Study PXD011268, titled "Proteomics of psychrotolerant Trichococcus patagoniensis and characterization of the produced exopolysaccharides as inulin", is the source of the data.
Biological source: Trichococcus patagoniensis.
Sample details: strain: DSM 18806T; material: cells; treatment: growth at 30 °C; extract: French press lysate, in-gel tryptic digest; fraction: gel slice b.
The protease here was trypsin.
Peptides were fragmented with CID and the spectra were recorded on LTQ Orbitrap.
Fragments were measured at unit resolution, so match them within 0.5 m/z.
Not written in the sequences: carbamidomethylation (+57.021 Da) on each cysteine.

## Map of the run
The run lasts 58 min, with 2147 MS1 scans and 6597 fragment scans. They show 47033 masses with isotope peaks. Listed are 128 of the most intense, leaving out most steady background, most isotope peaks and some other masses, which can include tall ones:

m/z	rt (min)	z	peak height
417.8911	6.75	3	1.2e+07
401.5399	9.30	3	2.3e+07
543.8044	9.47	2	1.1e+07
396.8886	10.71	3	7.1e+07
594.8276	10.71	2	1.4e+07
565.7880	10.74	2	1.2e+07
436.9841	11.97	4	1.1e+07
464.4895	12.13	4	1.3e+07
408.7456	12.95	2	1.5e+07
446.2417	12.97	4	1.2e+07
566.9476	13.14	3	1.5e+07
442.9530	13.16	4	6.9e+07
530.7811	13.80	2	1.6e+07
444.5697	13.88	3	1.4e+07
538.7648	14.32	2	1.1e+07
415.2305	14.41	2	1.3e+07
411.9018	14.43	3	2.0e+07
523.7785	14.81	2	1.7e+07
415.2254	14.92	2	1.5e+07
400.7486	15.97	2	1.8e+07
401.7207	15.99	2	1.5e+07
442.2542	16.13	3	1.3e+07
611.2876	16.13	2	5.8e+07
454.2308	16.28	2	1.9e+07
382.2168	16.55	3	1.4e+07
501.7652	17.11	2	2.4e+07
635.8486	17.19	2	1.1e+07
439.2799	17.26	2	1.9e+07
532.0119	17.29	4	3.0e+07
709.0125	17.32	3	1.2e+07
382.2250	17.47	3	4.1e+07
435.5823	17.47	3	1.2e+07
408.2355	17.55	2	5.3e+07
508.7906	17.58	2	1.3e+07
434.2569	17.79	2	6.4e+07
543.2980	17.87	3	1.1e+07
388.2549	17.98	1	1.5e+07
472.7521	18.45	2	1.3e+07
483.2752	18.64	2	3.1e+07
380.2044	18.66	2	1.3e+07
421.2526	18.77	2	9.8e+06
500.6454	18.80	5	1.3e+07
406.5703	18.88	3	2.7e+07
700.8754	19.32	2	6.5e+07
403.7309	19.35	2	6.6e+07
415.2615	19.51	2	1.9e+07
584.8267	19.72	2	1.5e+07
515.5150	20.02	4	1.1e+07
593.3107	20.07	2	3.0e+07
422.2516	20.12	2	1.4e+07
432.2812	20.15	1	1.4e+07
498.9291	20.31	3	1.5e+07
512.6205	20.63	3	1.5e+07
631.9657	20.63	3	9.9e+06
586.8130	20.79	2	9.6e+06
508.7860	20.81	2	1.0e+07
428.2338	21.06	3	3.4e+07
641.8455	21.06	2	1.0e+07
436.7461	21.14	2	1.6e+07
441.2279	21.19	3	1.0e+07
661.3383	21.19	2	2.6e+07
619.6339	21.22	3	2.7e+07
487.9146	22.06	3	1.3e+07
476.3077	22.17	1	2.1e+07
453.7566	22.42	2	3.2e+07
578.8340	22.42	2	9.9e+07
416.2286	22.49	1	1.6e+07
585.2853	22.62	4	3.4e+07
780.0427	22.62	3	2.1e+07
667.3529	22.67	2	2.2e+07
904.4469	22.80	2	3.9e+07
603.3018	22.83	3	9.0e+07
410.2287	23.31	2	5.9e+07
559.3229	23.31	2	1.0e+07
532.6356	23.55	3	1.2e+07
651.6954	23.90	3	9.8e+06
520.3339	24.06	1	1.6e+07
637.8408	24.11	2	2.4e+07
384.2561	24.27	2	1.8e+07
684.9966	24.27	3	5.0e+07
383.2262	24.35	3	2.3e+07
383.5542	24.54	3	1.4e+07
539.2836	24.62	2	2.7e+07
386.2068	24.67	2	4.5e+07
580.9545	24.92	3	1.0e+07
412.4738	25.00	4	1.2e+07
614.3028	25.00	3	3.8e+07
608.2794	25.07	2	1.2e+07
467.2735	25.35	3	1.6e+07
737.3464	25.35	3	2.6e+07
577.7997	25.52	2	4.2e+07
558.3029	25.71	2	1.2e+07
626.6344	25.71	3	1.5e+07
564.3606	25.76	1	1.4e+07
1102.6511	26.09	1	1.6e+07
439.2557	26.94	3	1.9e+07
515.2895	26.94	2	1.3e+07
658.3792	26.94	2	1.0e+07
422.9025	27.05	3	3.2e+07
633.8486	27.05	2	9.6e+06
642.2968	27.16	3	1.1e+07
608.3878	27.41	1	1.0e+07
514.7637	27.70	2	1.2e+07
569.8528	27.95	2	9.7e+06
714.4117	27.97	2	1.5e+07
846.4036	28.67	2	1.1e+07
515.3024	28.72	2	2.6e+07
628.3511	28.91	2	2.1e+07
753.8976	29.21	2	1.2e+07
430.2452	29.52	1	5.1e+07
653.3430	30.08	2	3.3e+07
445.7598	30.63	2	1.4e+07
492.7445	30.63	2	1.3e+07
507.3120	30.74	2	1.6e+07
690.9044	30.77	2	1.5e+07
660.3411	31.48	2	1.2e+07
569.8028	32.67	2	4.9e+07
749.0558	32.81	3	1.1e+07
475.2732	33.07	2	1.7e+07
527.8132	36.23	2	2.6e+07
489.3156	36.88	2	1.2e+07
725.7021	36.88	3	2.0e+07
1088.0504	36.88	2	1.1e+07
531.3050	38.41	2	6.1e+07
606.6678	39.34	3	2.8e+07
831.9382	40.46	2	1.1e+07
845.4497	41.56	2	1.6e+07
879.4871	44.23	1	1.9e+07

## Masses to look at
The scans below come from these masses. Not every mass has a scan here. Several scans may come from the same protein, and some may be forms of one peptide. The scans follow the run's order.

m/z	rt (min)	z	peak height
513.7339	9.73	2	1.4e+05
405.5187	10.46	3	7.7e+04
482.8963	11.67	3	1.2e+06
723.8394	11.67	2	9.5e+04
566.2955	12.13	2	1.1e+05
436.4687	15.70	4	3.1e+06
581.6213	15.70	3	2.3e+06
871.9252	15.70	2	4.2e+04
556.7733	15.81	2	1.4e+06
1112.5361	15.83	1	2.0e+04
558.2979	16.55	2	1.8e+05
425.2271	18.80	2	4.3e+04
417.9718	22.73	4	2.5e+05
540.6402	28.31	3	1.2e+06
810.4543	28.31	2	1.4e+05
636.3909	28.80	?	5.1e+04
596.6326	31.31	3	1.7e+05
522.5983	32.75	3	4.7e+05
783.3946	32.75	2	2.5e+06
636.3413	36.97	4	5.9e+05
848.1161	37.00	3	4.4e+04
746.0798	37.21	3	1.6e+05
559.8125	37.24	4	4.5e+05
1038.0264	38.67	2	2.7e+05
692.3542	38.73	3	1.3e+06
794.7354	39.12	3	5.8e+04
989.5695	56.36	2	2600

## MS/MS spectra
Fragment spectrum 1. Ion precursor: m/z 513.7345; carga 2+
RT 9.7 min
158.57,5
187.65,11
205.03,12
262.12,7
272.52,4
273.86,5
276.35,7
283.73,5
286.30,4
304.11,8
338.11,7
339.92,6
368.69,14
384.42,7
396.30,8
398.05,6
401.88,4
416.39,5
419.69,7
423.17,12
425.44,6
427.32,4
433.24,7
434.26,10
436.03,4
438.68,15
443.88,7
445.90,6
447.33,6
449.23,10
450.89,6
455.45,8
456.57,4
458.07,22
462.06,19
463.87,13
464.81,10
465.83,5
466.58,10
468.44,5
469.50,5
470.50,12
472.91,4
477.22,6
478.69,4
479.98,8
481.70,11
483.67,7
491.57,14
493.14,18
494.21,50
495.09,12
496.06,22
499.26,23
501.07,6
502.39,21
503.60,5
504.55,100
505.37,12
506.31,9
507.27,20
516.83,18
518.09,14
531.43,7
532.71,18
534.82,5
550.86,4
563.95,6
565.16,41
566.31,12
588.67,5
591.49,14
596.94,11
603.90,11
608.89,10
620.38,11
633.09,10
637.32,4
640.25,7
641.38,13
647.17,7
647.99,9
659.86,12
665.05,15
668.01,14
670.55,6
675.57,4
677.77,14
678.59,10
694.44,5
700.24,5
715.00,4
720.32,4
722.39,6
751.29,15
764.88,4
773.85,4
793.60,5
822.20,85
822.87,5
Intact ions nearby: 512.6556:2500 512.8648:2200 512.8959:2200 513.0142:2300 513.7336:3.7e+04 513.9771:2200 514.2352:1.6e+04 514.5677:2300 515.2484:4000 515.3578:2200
Proposed sequence: GM[+15.9949]GSLAAM[+15.9949]EK
Conf.: 99%
Source protein: Inosine-5'-monophosphate dehydrogenase (guaB, A0A2T5IIF9)
Peaks accounted for: 205.03 [b2], 262.12 [b3], 423.17 [y3], 462.06 [b5], 494.21 [y4], 495.09 [y4 isotope], 504.55 [parent-H2O++], 565.16 [y5], 566.31 [y5 isotope], 751.29 [b8], 822.20 [y8]

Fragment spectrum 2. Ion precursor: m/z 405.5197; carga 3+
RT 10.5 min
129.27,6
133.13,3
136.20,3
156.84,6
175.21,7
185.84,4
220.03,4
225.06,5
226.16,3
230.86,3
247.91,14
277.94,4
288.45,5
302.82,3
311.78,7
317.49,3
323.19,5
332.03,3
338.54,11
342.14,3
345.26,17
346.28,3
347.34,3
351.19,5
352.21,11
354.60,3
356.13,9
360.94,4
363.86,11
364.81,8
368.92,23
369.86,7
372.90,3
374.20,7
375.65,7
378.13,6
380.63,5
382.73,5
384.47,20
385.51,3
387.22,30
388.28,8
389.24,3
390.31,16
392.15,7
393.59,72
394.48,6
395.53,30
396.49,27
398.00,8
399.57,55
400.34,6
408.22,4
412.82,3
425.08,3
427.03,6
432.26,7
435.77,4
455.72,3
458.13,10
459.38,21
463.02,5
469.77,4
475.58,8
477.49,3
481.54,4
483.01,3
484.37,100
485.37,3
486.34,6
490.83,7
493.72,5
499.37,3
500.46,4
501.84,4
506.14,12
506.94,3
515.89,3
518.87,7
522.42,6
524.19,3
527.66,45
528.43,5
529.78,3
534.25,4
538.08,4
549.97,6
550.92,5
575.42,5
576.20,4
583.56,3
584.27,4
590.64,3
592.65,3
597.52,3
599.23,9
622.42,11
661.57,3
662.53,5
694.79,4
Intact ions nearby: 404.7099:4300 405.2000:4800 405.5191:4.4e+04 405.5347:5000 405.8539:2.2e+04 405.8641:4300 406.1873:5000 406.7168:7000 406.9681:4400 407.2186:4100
Proposed sequence: CSCGKYNGIR
Conf.: 99%
Source protein: DNA-directed RNA polymerase subunit beta' (rpoC, A0A2T5IJC0)
Peaks accounted for: 136.20 [imm(Y)], 175.21 [y1], 247.91 [b2], 345.26 [y3], 399.57 [parent-H2O+++], 408.22 [b3], 459.38 [y4], 484.37 [y8++], 527.66 [y9++], 622.42 [y5]

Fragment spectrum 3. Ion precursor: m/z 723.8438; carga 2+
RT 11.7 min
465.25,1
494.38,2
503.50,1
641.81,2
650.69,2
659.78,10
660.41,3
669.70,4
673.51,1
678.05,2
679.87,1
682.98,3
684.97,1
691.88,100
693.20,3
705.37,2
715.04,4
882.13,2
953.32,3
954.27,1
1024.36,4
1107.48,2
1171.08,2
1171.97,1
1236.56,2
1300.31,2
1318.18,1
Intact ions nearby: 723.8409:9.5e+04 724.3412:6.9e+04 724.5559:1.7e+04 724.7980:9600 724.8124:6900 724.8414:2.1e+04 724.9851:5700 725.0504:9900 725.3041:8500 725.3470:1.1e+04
Proposed sequence: TYRGM[+15.9949]GSLAAM[+15.9949]EK
Conf.: 90%
Source protein: Inosine-5'-monophosphate dehydrogenase (guaB, A0A2T5IIF9)
Peaks accounted for: 678.05 [y6], 953.32 [b9], 954.27 [b9 isotope], 1024.36 [b10], 1171.08 [b11], 1171.97 [b11 isotope], 1300.31 [b12]

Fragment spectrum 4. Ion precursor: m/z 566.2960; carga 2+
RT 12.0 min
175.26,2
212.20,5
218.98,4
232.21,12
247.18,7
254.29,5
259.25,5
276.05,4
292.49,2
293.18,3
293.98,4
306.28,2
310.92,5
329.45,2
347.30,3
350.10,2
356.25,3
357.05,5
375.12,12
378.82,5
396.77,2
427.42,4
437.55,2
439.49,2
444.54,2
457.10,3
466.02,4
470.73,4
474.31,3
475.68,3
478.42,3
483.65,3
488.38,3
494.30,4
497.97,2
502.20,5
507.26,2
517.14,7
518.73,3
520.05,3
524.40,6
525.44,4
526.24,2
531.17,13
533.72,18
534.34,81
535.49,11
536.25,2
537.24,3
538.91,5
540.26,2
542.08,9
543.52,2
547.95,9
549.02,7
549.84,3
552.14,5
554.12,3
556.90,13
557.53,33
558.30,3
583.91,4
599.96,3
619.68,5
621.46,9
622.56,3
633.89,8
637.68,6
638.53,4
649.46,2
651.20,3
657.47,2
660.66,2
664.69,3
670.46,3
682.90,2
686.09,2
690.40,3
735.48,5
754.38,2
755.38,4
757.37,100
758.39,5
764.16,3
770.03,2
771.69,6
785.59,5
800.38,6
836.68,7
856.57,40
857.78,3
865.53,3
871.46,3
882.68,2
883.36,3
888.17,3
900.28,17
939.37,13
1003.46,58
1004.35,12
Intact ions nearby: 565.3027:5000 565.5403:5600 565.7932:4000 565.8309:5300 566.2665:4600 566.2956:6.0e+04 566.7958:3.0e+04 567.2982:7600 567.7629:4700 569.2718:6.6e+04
Proposed sequence: KM[+15.9949]VPEGIEGR
Conf.: 99%
Source protein: Inosine-5'-monophosphate dehydrogenase (guaB, A0A2T5IIF9)
Peaks accounted for: 232.21 [y2], 276.05 [b2], 375.12 [b3], 474.31 [y4], 531.17 [y5], 557.53 [parent-H2O++], 754.38 [b7-NH3], 757.37 [y7], 758.39 [y7 isotope], 856.57 [y8], 883.36 [b8-NH3], 900.28 [b8], 939.37 [b9-H2O], 1003.46 [y9], 1004.35 [y9 isotope]

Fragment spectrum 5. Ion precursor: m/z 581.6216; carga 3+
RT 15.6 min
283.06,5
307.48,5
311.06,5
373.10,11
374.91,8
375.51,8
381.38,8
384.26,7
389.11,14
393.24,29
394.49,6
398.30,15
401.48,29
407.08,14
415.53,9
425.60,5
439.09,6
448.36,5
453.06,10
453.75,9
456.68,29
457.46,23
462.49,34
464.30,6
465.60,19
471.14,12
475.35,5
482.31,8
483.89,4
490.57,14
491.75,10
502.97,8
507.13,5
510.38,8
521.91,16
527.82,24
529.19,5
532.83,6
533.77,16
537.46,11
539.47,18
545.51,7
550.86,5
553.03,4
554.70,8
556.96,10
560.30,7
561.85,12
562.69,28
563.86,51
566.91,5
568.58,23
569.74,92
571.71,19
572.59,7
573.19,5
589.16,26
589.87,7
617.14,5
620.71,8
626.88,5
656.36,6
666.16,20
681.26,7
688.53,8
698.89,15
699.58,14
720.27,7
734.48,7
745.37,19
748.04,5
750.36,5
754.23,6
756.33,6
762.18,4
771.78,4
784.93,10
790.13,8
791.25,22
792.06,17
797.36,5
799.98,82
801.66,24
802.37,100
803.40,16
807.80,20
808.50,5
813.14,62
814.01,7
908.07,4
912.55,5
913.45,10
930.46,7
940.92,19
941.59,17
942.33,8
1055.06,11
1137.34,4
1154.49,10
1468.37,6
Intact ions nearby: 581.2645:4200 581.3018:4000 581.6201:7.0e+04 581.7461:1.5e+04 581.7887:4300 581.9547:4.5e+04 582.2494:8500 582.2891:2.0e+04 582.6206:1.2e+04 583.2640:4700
Proposed sequence: GSSDRYFQGGVNEAKK
Conf.: 99%
Source protein: Inosine-5'-monophosphate dehydrogenase (guaB, A0A2T5IIF9)
Peaks accounted for: 373.10 [y7++], 401.48 [y8++], 407.08 [b7++], 462.49 [b8-H2O++ or b8-NH3++], 465.60 [y9++], 471.14 [b8++], 490.57 [b9-H2O++], 502.97 [b5], 533.77 [y14+++], 539.47 [y10++], 562.69 [y15+++], 589.16 [y5], 620.71 [y11++], 666.16 [b6], 698.89 [y12++], 699.58 [b13++], 745.37 [y7], 756.33 [y13++], 799.98 [y14++], 802.37 [y8], 803.40 [y8 isotope], 813.14 [b7], 814.01 [b7 isotope], 930.46 [y9], 1154.49 [b11], 1468.37 [b14]

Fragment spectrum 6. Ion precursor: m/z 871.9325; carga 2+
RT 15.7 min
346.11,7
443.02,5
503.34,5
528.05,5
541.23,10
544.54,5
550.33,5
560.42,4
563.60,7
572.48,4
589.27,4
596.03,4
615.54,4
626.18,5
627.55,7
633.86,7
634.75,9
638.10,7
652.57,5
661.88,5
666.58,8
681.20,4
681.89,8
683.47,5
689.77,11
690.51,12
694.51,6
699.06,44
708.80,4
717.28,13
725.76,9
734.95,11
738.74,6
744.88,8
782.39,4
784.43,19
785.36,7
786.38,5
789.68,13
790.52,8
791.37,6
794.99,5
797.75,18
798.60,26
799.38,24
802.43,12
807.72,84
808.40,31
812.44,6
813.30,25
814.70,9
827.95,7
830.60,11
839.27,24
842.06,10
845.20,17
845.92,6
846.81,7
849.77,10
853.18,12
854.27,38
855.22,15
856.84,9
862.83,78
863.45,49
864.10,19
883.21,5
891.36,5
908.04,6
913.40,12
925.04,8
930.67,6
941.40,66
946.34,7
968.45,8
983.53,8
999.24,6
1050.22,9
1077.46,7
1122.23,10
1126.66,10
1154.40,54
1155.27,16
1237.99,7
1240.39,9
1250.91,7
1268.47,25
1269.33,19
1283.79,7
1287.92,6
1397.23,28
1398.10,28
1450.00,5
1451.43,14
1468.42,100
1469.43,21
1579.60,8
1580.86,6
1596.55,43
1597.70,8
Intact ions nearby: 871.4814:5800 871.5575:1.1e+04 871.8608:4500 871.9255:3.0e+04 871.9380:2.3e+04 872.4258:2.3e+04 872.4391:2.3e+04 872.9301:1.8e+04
Same neutral mass as scan 5, at another charge and at about the same time. The peaks in common include scan 5's b7, b11, b14, y5, y8 and y12++.
Proposed sequence: GSSDRYFQGGVNEAKK
Conf.: 99%
Source protein: Inosine-5'-monophosphate dehydrogenase (guaB, A0A2T5IIF9)
Peaks accounted for: 346.11 [y3], 589.27 [y5], 634.75 [b12++], 638.10 [a6], 699.06 [y12++], 734.95 [b14++], 784.43 [y8-H2O], 802.43 [y8], 813.30 [b7], 862.83 [parent-H2O++], 913.40 [y9-NH3 or a8], 941.40 [b8], 1077.46 [y10], 1154.40 [b11], 1155.27 [b11 isotope], 1240.39 [y11 or a12], 1268.47 [b12], 1269.33 [b12 isotope], 1451.43 [b14-NH3], 1468.42 [b14], 1469.43 [b14 isotope], 1579.60 [b15-NH3], 1596.55 [b15], 1597.70 [b15 isotope]

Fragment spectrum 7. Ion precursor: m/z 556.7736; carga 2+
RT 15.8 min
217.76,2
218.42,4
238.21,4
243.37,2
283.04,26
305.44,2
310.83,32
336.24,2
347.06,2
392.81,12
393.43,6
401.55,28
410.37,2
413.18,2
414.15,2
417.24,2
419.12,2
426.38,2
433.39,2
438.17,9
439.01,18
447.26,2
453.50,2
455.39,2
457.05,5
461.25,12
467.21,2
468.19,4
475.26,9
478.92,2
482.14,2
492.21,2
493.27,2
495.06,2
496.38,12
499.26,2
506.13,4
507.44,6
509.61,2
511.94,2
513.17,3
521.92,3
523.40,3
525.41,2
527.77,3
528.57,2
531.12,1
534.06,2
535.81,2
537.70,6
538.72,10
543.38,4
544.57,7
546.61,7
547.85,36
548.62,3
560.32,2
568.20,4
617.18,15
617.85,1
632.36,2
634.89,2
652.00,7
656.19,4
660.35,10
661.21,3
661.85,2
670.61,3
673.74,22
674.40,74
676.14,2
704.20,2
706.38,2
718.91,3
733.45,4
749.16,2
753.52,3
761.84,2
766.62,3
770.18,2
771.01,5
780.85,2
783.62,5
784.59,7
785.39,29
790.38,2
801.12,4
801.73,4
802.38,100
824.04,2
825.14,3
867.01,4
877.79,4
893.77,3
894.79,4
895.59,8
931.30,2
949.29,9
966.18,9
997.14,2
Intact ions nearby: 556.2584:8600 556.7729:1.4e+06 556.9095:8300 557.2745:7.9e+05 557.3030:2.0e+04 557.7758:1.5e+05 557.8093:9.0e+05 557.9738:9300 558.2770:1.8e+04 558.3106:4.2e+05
Proposed sequence: YFQGGVNEAK
Conf.: 99%
Source protein: Inosine-5'-monophosphate dehydrogenase (guaB, A0A2T5IIF9)
Peaks accounted for: 283.04 [a2], 310.83 [b2], 347.06 [y3], 392.81 [y8-H2O++], 401.55 [y8++], 439.01 [b3], 461.25 [y4], 468.19 [a4], 475.26 [y9++], 496.38 [b4], 547.85 [parent-H2O++], 617.18 [y6], 656.19 [y7-H2O], 674.40 [y7], 749.16 [b7-NH3], 785.39 [y8-NH3], 802.38 [y8], 931.30 [y9-H2O], 949.29 [y9 or b9-NH3], 966.18 [b9]

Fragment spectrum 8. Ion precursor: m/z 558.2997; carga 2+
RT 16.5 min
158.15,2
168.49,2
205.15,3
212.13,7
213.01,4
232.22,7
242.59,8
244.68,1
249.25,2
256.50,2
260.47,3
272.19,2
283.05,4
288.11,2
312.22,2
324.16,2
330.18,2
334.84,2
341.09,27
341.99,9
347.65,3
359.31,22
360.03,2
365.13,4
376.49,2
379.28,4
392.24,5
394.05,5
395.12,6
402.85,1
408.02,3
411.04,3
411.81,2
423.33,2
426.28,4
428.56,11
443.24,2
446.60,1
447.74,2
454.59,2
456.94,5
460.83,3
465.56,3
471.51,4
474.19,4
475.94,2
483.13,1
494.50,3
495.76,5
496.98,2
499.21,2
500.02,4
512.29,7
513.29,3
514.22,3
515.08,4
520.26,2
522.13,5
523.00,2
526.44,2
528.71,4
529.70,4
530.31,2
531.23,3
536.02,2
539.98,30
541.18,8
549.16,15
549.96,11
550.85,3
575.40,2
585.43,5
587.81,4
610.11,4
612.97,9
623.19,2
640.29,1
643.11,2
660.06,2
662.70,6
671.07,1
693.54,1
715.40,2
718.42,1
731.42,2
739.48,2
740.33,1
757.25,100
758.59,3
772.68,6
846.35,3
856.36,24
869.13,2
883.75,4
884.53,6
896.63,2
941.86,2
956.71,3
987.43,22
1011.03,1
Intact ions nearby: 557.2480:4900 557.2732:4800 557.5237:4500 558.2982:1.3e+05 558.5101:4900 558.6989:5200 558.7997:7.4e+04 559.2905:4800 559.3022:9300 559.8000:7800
Against scan 4, this peptide measures about 15.99 Da lighter. The peaks in common include that scan's y4, y7 and y8. Shifted by that mass: scan 4's b3 to 359.31, b8 to 884.53, y9 to 987.43.
Proposed sequence: KMVPEGIEGR
Conf.: 99%
Source protein: Inosine-5'-monophosphate dehydrogenase (guaB, A0A2T5IIF9)
Peaks accounted for: 158.15 [y1-NH3], 341.09 [b3-H2O], 359.31 [b3], 428.56 [y8++ or a4], 474.19 [y4], 549.16 [parent-H2O++], 585.43 [b5], 739.48 [y7-H2O], 757.25 [y7], 856.36 [y8], 884.53 [b8], 987.43 [y9]

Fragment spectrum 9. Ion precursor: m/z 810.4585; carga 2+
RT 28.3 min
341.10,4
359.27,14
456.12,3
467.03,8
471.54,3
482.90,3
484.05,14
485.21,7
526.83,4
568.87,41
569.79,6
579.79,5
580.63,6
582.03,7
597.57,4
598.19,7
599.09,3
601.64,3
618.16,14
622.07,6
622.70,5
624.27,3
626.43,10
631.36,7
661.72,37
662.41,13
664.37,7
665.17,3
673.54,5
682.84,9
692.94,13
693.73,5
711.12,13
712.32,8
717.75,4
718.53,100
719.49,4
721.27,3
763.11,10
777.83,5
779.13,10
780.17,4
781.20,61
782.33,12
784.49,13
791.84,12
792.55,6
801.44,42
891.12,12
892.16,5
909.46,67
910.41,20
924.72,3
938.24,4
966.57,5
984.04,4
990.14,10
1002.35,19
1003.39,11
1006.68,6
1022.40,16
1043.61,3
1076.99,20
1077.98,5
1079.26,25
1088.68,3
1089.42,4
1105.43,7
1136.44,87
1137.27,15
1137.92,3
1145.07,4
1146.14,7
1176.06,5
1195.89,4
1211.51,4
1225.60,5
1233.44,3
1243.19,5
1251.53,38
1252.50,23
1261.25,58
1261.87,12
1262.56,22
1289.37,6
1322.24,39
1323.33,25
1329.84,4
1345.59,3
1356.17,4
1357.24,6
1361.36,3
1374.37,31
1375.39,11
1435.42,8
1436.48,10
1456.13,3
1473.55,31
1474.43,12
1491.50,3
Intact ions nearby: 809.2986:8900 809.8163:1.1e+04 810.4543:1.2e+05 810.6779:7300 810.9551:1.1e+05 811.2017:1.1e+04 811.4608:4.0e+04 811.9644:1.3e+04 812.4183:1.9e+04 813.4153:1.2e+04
Proposed sequence: AIIADGGIKYSGDIVK
Conf.: 99%
Source protein: Inosine-5'-monophosphate dehydrogenase (guaB, A0A2T5IIF9)
Peaks accounted for: 359.27 [y3], 484.05 [b5], 568.87 [y11++], 598.19 [b7], 599.09 [b7 isotope], 618.16 [y6], 626.43 [y12++], 661.72 [y13++], 711.12 [b8], 718.53 [y14++], 763.11 [y7-H2O], 781.20 [y7], 782.33 [y7 isotope], 801.44 [parent-H2O++], 909.46 [y8], 910.41 [y8 isotope], 1002.35 [b10], 1003.39 [b10 isotope], 1022.40 [y9], 1079.26 [y10], 1089.42 [b11], 1136.44 [y11], 1137.27 [y11 isotope], 1251.53 [y12], 1252.50 [y12 isotope], 1261.25 [b13], 1322.24 [y13], 1323.33 [y13 isotope], 1374.37 [b14], 1375.39 [b14 isotope], 1473.55 [b15], 1474.43 [b15 isotope]

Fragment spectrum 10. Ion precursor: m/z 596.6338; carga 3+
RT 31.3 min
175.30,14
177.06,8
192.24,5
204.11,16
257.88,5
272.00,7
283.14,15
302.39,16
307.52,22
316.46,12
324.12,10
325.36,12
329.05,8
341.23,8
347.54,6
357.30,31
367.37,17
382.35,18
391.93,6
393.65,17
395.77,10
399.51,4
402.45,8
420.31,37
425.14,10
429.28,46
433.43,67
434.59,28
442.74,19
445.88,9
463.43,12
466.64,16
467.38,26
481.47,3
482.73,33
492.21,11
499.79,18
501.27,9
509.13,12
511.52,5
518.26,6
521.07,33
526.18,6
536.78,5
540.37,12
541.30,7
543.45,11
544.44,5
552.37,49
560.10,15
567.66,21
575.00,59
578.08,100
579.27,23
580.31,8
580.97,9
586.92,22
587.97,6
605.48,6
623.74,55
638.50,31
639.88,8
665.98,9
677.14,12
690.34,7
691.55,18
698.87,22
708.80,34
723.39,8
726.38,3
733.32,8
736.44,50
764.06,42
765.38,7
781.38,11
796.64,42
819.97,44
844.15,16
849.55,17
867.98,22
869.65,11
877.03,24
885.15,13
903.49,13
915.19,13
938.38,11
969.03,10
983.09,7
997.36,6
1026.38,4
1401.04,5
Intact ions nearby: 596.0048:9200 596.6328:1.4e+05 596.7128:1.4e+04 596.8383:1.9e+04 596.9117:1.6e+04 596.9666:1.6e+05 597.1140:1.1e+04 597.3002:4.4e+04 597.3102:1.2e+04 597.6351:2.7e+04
Proposed sequence: SIREGNEVIEDLEER
Conf.: 95%
Source protein: DNA-directed RNA polymerase subunit beta' (rpoC, A0A2T5IJC0)
Peaks accounted for: 175.30 [y1], 357.30 [b3], 393.65 [b7++], 395.77 [y6++], 433.43 [y3], 499.79 [b9++], 526.18 [b5-NH3], 543.45 [b5], 544.44 [b5 isotope], 623.74 [y10++], 903.49 [y7]

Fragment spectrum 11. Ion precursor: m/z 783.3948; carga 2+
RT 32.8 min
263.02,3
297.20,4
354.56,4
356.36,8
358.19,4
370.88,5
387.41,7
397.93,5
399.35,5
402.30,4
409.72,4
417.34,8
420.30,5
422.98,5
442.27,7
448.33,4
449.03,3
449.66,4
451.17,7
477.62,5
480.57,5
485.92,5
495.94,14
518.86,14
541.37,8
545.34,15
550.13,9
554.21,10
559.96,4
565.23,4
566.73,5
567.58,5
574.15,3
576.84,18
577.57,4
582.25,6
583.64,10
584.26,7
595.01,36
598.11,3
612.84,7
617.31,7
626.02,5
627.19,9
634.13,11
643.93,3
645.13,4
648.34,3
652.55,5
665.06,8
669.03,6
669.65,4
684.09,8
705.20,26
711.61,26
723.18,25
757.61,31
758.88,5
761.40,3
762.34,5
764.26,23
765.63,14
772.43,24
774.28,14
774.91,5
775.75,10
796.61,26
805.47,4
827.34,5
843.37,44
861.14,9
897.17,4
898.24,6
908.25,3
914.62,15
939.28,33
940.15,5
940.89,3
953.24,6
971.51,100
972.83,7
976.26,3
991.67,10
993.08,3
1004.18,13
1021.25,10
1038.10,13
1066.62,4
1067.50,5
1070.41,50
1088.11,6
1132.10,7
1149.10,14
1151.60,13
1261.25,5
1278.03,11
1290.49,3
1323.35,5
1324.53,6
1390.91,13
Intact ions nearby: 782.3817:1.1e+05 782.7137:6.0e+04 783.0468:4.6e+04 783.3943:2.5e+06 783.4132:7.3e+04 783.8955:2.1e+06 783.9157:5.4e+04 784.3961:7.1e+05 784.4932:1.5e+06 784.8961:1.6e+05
Proposed sequence: SGMGYVGAANLQELR
Conf.: 99%
Source protein: Inosine-5'-monophosphate dehydrogenase (guaB, A0A2T5IIF9)
Peaks accounted for: 417.34 [y3], 495.94 [b5], 545.34 [y4], 595.01 [b6], 634.13 [b7-H2O], 705.20 [b8-H2O], 711.61 [y13++], 723.18 [b8], 772.43 [y6], 774.28 [parent-H2O++], 843.37 [y7], 908.25 [b10], 914.62 [y8], 971.51 [y9], 1021.25 [b11], 1070.41 [y10], 1290.49 [y12]

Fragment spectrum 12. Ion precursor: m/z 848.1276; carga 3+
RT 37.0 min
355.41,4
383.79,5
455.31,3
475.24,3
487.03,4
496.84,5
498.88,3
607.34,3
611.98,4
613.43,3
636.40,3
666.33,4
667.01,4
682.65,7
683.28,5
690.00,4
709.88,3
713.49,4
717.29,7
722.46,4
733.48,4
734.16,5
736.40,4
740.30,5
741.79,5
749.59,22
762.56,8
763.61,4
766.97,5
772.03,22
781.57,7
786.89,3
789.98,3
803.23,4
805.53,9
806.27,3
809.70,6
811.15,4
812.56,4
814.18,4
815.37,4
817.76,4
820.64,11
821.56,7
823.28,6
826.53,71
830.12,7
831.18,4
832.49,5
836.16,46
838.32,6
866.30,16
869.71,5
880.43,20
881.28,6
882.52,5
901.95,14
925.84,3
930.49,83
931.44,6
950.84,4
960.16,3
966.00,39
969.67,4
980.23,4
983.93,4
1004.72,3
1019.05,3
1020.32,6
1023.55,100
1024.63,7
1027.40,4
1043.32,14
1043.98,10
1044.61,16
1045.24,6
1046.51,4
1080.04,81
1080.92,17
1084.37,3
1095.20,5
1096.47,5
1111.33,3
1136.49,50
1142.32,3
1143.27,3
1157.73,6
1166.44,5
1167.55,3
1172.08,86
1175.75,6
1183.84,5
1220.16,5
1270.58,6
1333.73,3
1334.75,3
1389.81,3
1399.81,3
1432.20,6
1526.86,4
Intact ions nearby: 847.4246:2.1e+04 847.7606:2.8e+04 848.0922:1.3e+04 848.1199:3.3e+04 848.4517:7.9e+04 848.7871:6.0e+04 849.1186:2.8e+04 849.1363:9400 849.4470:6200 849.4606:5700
Proposed sequence: AQALLDAGADAIVIDTAHGHSAGVIR
Conf.: 90%
Source protein: Inosine-5'-monophosphate dehydrogenase (guaB, A0A2T5IIF9)
Peaks accounted for: 683.28 [b7], 740.30 [b8], 805.53 [b17++], 866.30 [y17++], 901.95 [y18++], 930.49 [y19++], 966.00 [y20++], 1023.55 [y21++], 1080.04 [y22++], 1136.49 [y23++], 1172.08 [y24++], 1333.73 [y13], 1334.75 [y13 isotope]

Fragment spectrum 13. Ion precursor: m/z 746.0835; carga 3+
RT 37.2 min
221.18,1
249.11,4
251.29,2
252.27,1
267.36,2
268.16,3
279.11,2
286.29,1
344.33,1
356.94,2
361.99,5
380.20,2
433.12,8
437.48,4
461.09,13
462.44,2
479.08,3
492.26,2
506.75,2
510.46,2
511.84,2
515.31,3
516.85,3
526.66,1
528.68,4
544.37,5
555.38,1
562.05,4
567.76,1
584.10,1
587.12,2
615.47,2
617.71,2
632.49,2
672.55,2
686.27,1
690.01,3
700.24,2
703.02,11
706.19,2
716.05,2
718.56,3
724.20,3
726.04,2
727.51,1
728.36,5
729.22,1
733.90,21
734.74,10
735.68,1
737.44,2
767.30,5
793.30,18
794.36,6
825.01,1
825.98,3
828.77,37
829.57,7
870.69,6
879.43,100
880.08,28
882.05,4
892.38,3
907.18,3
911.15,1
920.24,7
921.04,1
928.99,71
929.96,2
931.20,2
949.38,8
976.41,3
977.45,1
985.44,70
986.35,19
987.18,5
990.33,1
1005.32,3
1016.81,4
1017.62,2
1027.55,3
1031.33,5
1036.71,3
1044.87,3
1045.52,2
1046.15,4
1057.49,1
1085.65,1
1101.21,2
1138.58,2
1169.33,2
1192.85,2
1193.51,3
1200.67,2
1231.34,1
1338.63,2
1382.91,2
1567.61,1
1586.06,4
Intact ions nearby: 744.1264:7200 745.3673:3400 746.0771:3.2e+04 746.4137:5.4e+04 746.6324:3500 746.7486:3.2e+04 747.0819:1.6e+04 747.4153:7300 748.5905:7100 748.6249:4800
Proposed sequence: EHLVTAPVGTSLKDAESILQK
Conf.: 99%
Source protein: Inosine-5'-monophosphate dehydrogenase (guaB, A0A2T5IIF9)
Peaks accounted for: 249.11 [b2-H2O], 380.20 [b3], 461.09 [b4-H2O], 479.08 [b4], 703.02 [y20+++], 793.30 [y15++], 828.77 [y16++], 879.43 [y17++], 928.99 [y18++], 985.44 [y19++], 1586.06 [y15]

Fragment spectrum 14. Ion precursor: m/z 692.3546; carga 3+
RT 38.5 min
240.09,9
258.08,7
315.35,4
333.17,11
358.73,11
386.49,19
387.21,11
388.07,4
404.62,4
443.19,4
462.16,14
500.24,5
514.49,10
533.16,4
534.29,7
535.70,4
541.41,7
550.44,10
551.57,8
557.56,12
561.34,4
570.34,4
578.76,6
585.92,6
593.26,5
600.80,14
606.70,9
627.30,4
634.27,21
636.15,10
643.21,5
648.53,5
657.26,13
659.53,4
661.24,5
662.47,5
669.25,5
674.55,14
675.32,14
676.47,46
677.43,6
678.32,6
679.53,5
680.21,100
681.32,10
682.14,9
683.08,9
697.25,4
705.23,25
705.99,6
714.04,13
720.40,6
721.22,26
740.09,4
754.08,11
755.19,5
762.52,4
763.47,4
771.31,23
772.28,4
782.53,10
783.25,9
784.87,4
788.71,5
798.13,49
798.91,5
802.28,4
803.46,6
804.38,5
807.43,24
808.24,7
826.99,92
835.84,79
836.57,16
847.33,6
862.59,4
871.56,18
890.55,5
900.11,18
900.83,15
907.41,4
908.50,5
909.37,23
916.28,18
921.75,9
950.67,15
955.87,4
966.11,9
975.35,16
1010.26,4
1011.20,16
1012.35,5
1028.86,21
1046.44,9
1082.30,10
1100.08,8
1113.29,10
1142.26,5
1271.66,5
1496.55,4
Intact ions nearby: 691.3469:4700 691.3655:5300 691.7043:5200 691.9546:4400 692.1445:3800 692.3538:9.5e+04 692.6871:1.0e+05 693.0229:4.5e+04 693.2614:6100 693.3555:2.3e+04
Proposed sequence: EQFPEATLIAGNVATAEGTR
Conf.: 99%
Source protein: Inosine-5'-monophosphate dehydrogenase (guaB, A0A2T5IIF9)
Peaks accounted for: 333.17 [y3], 462.16 [y4], 533.16 [y5], 634.27 [y6], 636.15 [b12++], 705.23 [y7], 721.22 [b14++], 798.13 [b16-H2O++], 807.43 [b16++], 826.99 [y17-H2O++], 835.84 [y17++], 909.37 [y18++], 916.28 [b8], 975.35 [y10], 1046.44 [y11], 1271.66 [b12]

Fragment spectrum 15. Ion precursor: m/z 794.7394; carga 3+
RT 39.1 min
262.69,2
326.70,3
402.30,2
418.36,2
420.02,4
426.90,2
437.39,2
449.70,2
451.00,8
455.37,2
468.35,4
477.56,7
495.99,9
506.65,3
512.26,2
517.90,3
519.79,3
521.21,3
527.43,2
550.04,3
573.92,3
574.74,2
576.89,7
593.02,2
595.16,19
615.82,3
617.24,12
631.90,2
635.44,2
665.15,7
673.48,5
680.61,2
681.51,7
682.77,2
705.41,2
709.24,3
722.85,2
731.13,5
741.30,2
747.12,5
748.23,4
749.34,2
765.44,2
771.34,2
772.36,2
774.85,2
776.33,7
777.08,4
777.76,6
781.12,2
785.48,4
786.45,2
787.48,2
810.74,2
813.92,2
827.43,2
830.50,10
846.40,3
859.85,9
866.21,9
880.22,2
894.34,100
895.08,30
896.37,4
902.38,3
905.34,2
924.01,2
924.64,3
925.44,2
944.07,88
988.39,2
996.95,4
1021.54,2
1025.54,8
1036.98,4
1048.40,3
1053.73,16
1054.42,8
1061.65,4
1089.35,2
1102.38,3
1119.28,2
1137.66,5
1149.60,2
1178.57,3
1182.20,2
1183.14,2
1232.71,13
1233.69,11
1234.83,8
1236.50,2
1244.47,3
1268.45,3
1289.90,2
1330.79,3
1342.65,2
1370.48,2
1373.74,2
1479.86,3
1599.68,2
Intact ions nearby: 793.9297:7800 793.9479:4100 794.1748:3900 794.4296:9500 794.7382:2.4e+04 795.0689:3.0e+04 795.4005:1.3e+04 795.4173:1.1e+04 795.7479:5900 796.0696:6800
Against scan 11, the neutral mass is about 816.42 Da heavier. Recurring here: scan 11's b5, b6 and b11.
Proposed sequence: SGMGYVGAANLQELRDNAQFIK
Conf.: 99%
Source protein: Inosine-5'-monophosphate dehydrogenase (guaB, A0A2T5IIF9)
Peaks accounted for: 495.99 [b5], 595.16 [b6], 617.24 [y10++], 681.51 [y11++], 776.33 [b9-H2O], 830.50 [y14++], 866.21 [y15++], 894.34 [y16++], 944.07 [y17++], 988.39 [b19++], 1021.54 [b11], 1025.54 [y18++], 1053.73 [y19++ or b20-NH3++]

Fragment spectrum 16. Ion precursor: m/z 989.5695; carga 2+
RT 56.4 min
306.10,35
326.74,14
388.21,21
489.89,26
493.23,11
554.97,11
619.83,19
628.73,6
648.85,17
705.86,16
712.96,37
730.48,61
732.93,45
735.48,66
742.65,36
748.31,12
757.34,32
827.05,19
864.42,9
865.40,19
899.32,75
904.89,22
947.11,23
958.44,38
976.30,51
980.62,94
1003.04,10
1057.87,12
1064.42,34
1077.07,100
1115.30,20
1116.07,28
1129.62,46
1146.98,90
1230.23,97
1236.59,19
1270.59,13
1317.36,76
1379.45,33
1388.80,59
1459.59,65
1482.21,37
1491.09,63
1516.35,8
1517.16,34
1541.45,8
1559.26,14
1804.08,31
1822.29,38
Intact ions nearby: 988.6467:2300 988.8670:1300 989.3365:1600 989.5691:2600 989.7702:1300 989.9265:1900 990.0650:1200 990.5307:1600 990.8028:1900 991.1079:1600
Proposed sequence: VAYKGAASDIIFQLLGGVR
Conf.: 99%
Source protein: Inosine-5'-monophosphate dehydrogenase (guaB, A0A2T5IIF9)
Peaks accounted for: 306.10 [a3], 388.21 [y4], 742.65 [y7], 748.31 [b8], 904.89 [y17++], 958.44 [b10-H2O], 976.30 [b10], 980.62 [parent-H2O++], 1236.59 [b12], 1317.36 [y12], 1388.80 [y13], 1459.59 [y14], 1804.08 [b18]

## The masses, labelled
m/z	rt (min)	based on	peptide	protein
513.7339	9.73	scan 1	GM[+15.9949]GSLAAM[+15.9949]EK	guaB
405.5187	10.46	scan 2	CSCGKYNGIR	rpoC
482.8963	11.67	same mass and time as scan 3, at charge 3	TYRGM[+15.9949]GSLAAM[+15.9949]EK	guaB
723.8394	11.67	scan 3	TYRGM[+15.9949]GSLAAM[+15.9949]EK	guaB
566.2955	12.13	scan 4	KM[+15.9949]VPEGIEGR	guaB
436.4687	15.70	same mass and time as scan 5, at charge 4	GSSDRYFQGGVNEAKK	guaB
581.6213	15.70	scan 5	GSSDRYFQGGVNEAKK	guaB
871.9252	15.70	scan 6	GSSDRYFQGGVNEAKK	guaB
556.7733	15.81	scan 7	YFQGGVNEAK	guaB
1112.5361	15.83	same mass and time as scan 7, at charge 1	YFQGGVNEAK	guaB
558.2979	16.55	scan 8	KMVPEGIEGR	guaB
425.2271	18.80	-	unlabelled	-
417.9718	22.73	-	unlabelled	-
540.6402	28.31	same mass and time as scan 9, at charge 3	AIIADGGIKYSGDIVK	guaB
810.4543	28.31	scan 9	AIIADGGIKYSGDIVK	guaB
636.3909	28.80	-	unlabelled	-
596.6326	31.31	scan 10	SIREGNEVIEDLEER	rpoC
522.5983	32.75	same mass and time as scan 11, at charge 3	SGMGYVGAANLQELR	guaB
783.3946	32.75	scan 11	SGMGYVGAANLQELR	guaB
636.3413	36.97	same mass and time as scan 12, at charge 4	AQALLDAGADAIVIDTAHGHSAGVIR	guaB
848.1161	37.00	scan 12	AQALLDAGADAIVIDTAHGHSAGVIR	guaB
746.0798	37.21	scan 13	EHLVTAPVGTSLKDAESILQK	guaB
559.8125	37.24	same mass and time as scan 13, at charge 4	EHLVTAPVGTSLKDAESILQK	guaB
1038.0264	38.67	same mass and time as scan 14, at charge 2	EQFPEATLIAGNVATAEGTR	guaB
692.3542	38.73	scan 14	EQFPEATLIAGNVATAEGTR	guaB
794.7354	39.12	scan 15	SGMGYVGAANLQELRDNAQFIK	guaB
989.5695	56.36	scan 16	VAYKGAASDIIFQLLGGVR	guaB

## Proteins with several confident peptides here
- Scans 1, 3, 4, 5, 6, 7, 8, 9, 11, 12, 13, 14, 15 and 16: 12 peptides of Inosine-5'-monophosphate dehydrogenase (guaB, A0A2T5IIF9). These scans cover residues 162-182, 239-264, 271-290, 339-354 and 389-467 of its 494 residues.
- Scans 2 and 10: 2 peptides of DNA-directed RNA polymerase subunit beta' (rpoC, A0A2T5IJC0). These scans cover residues 60-69 and 828-842 of its 1214 residues.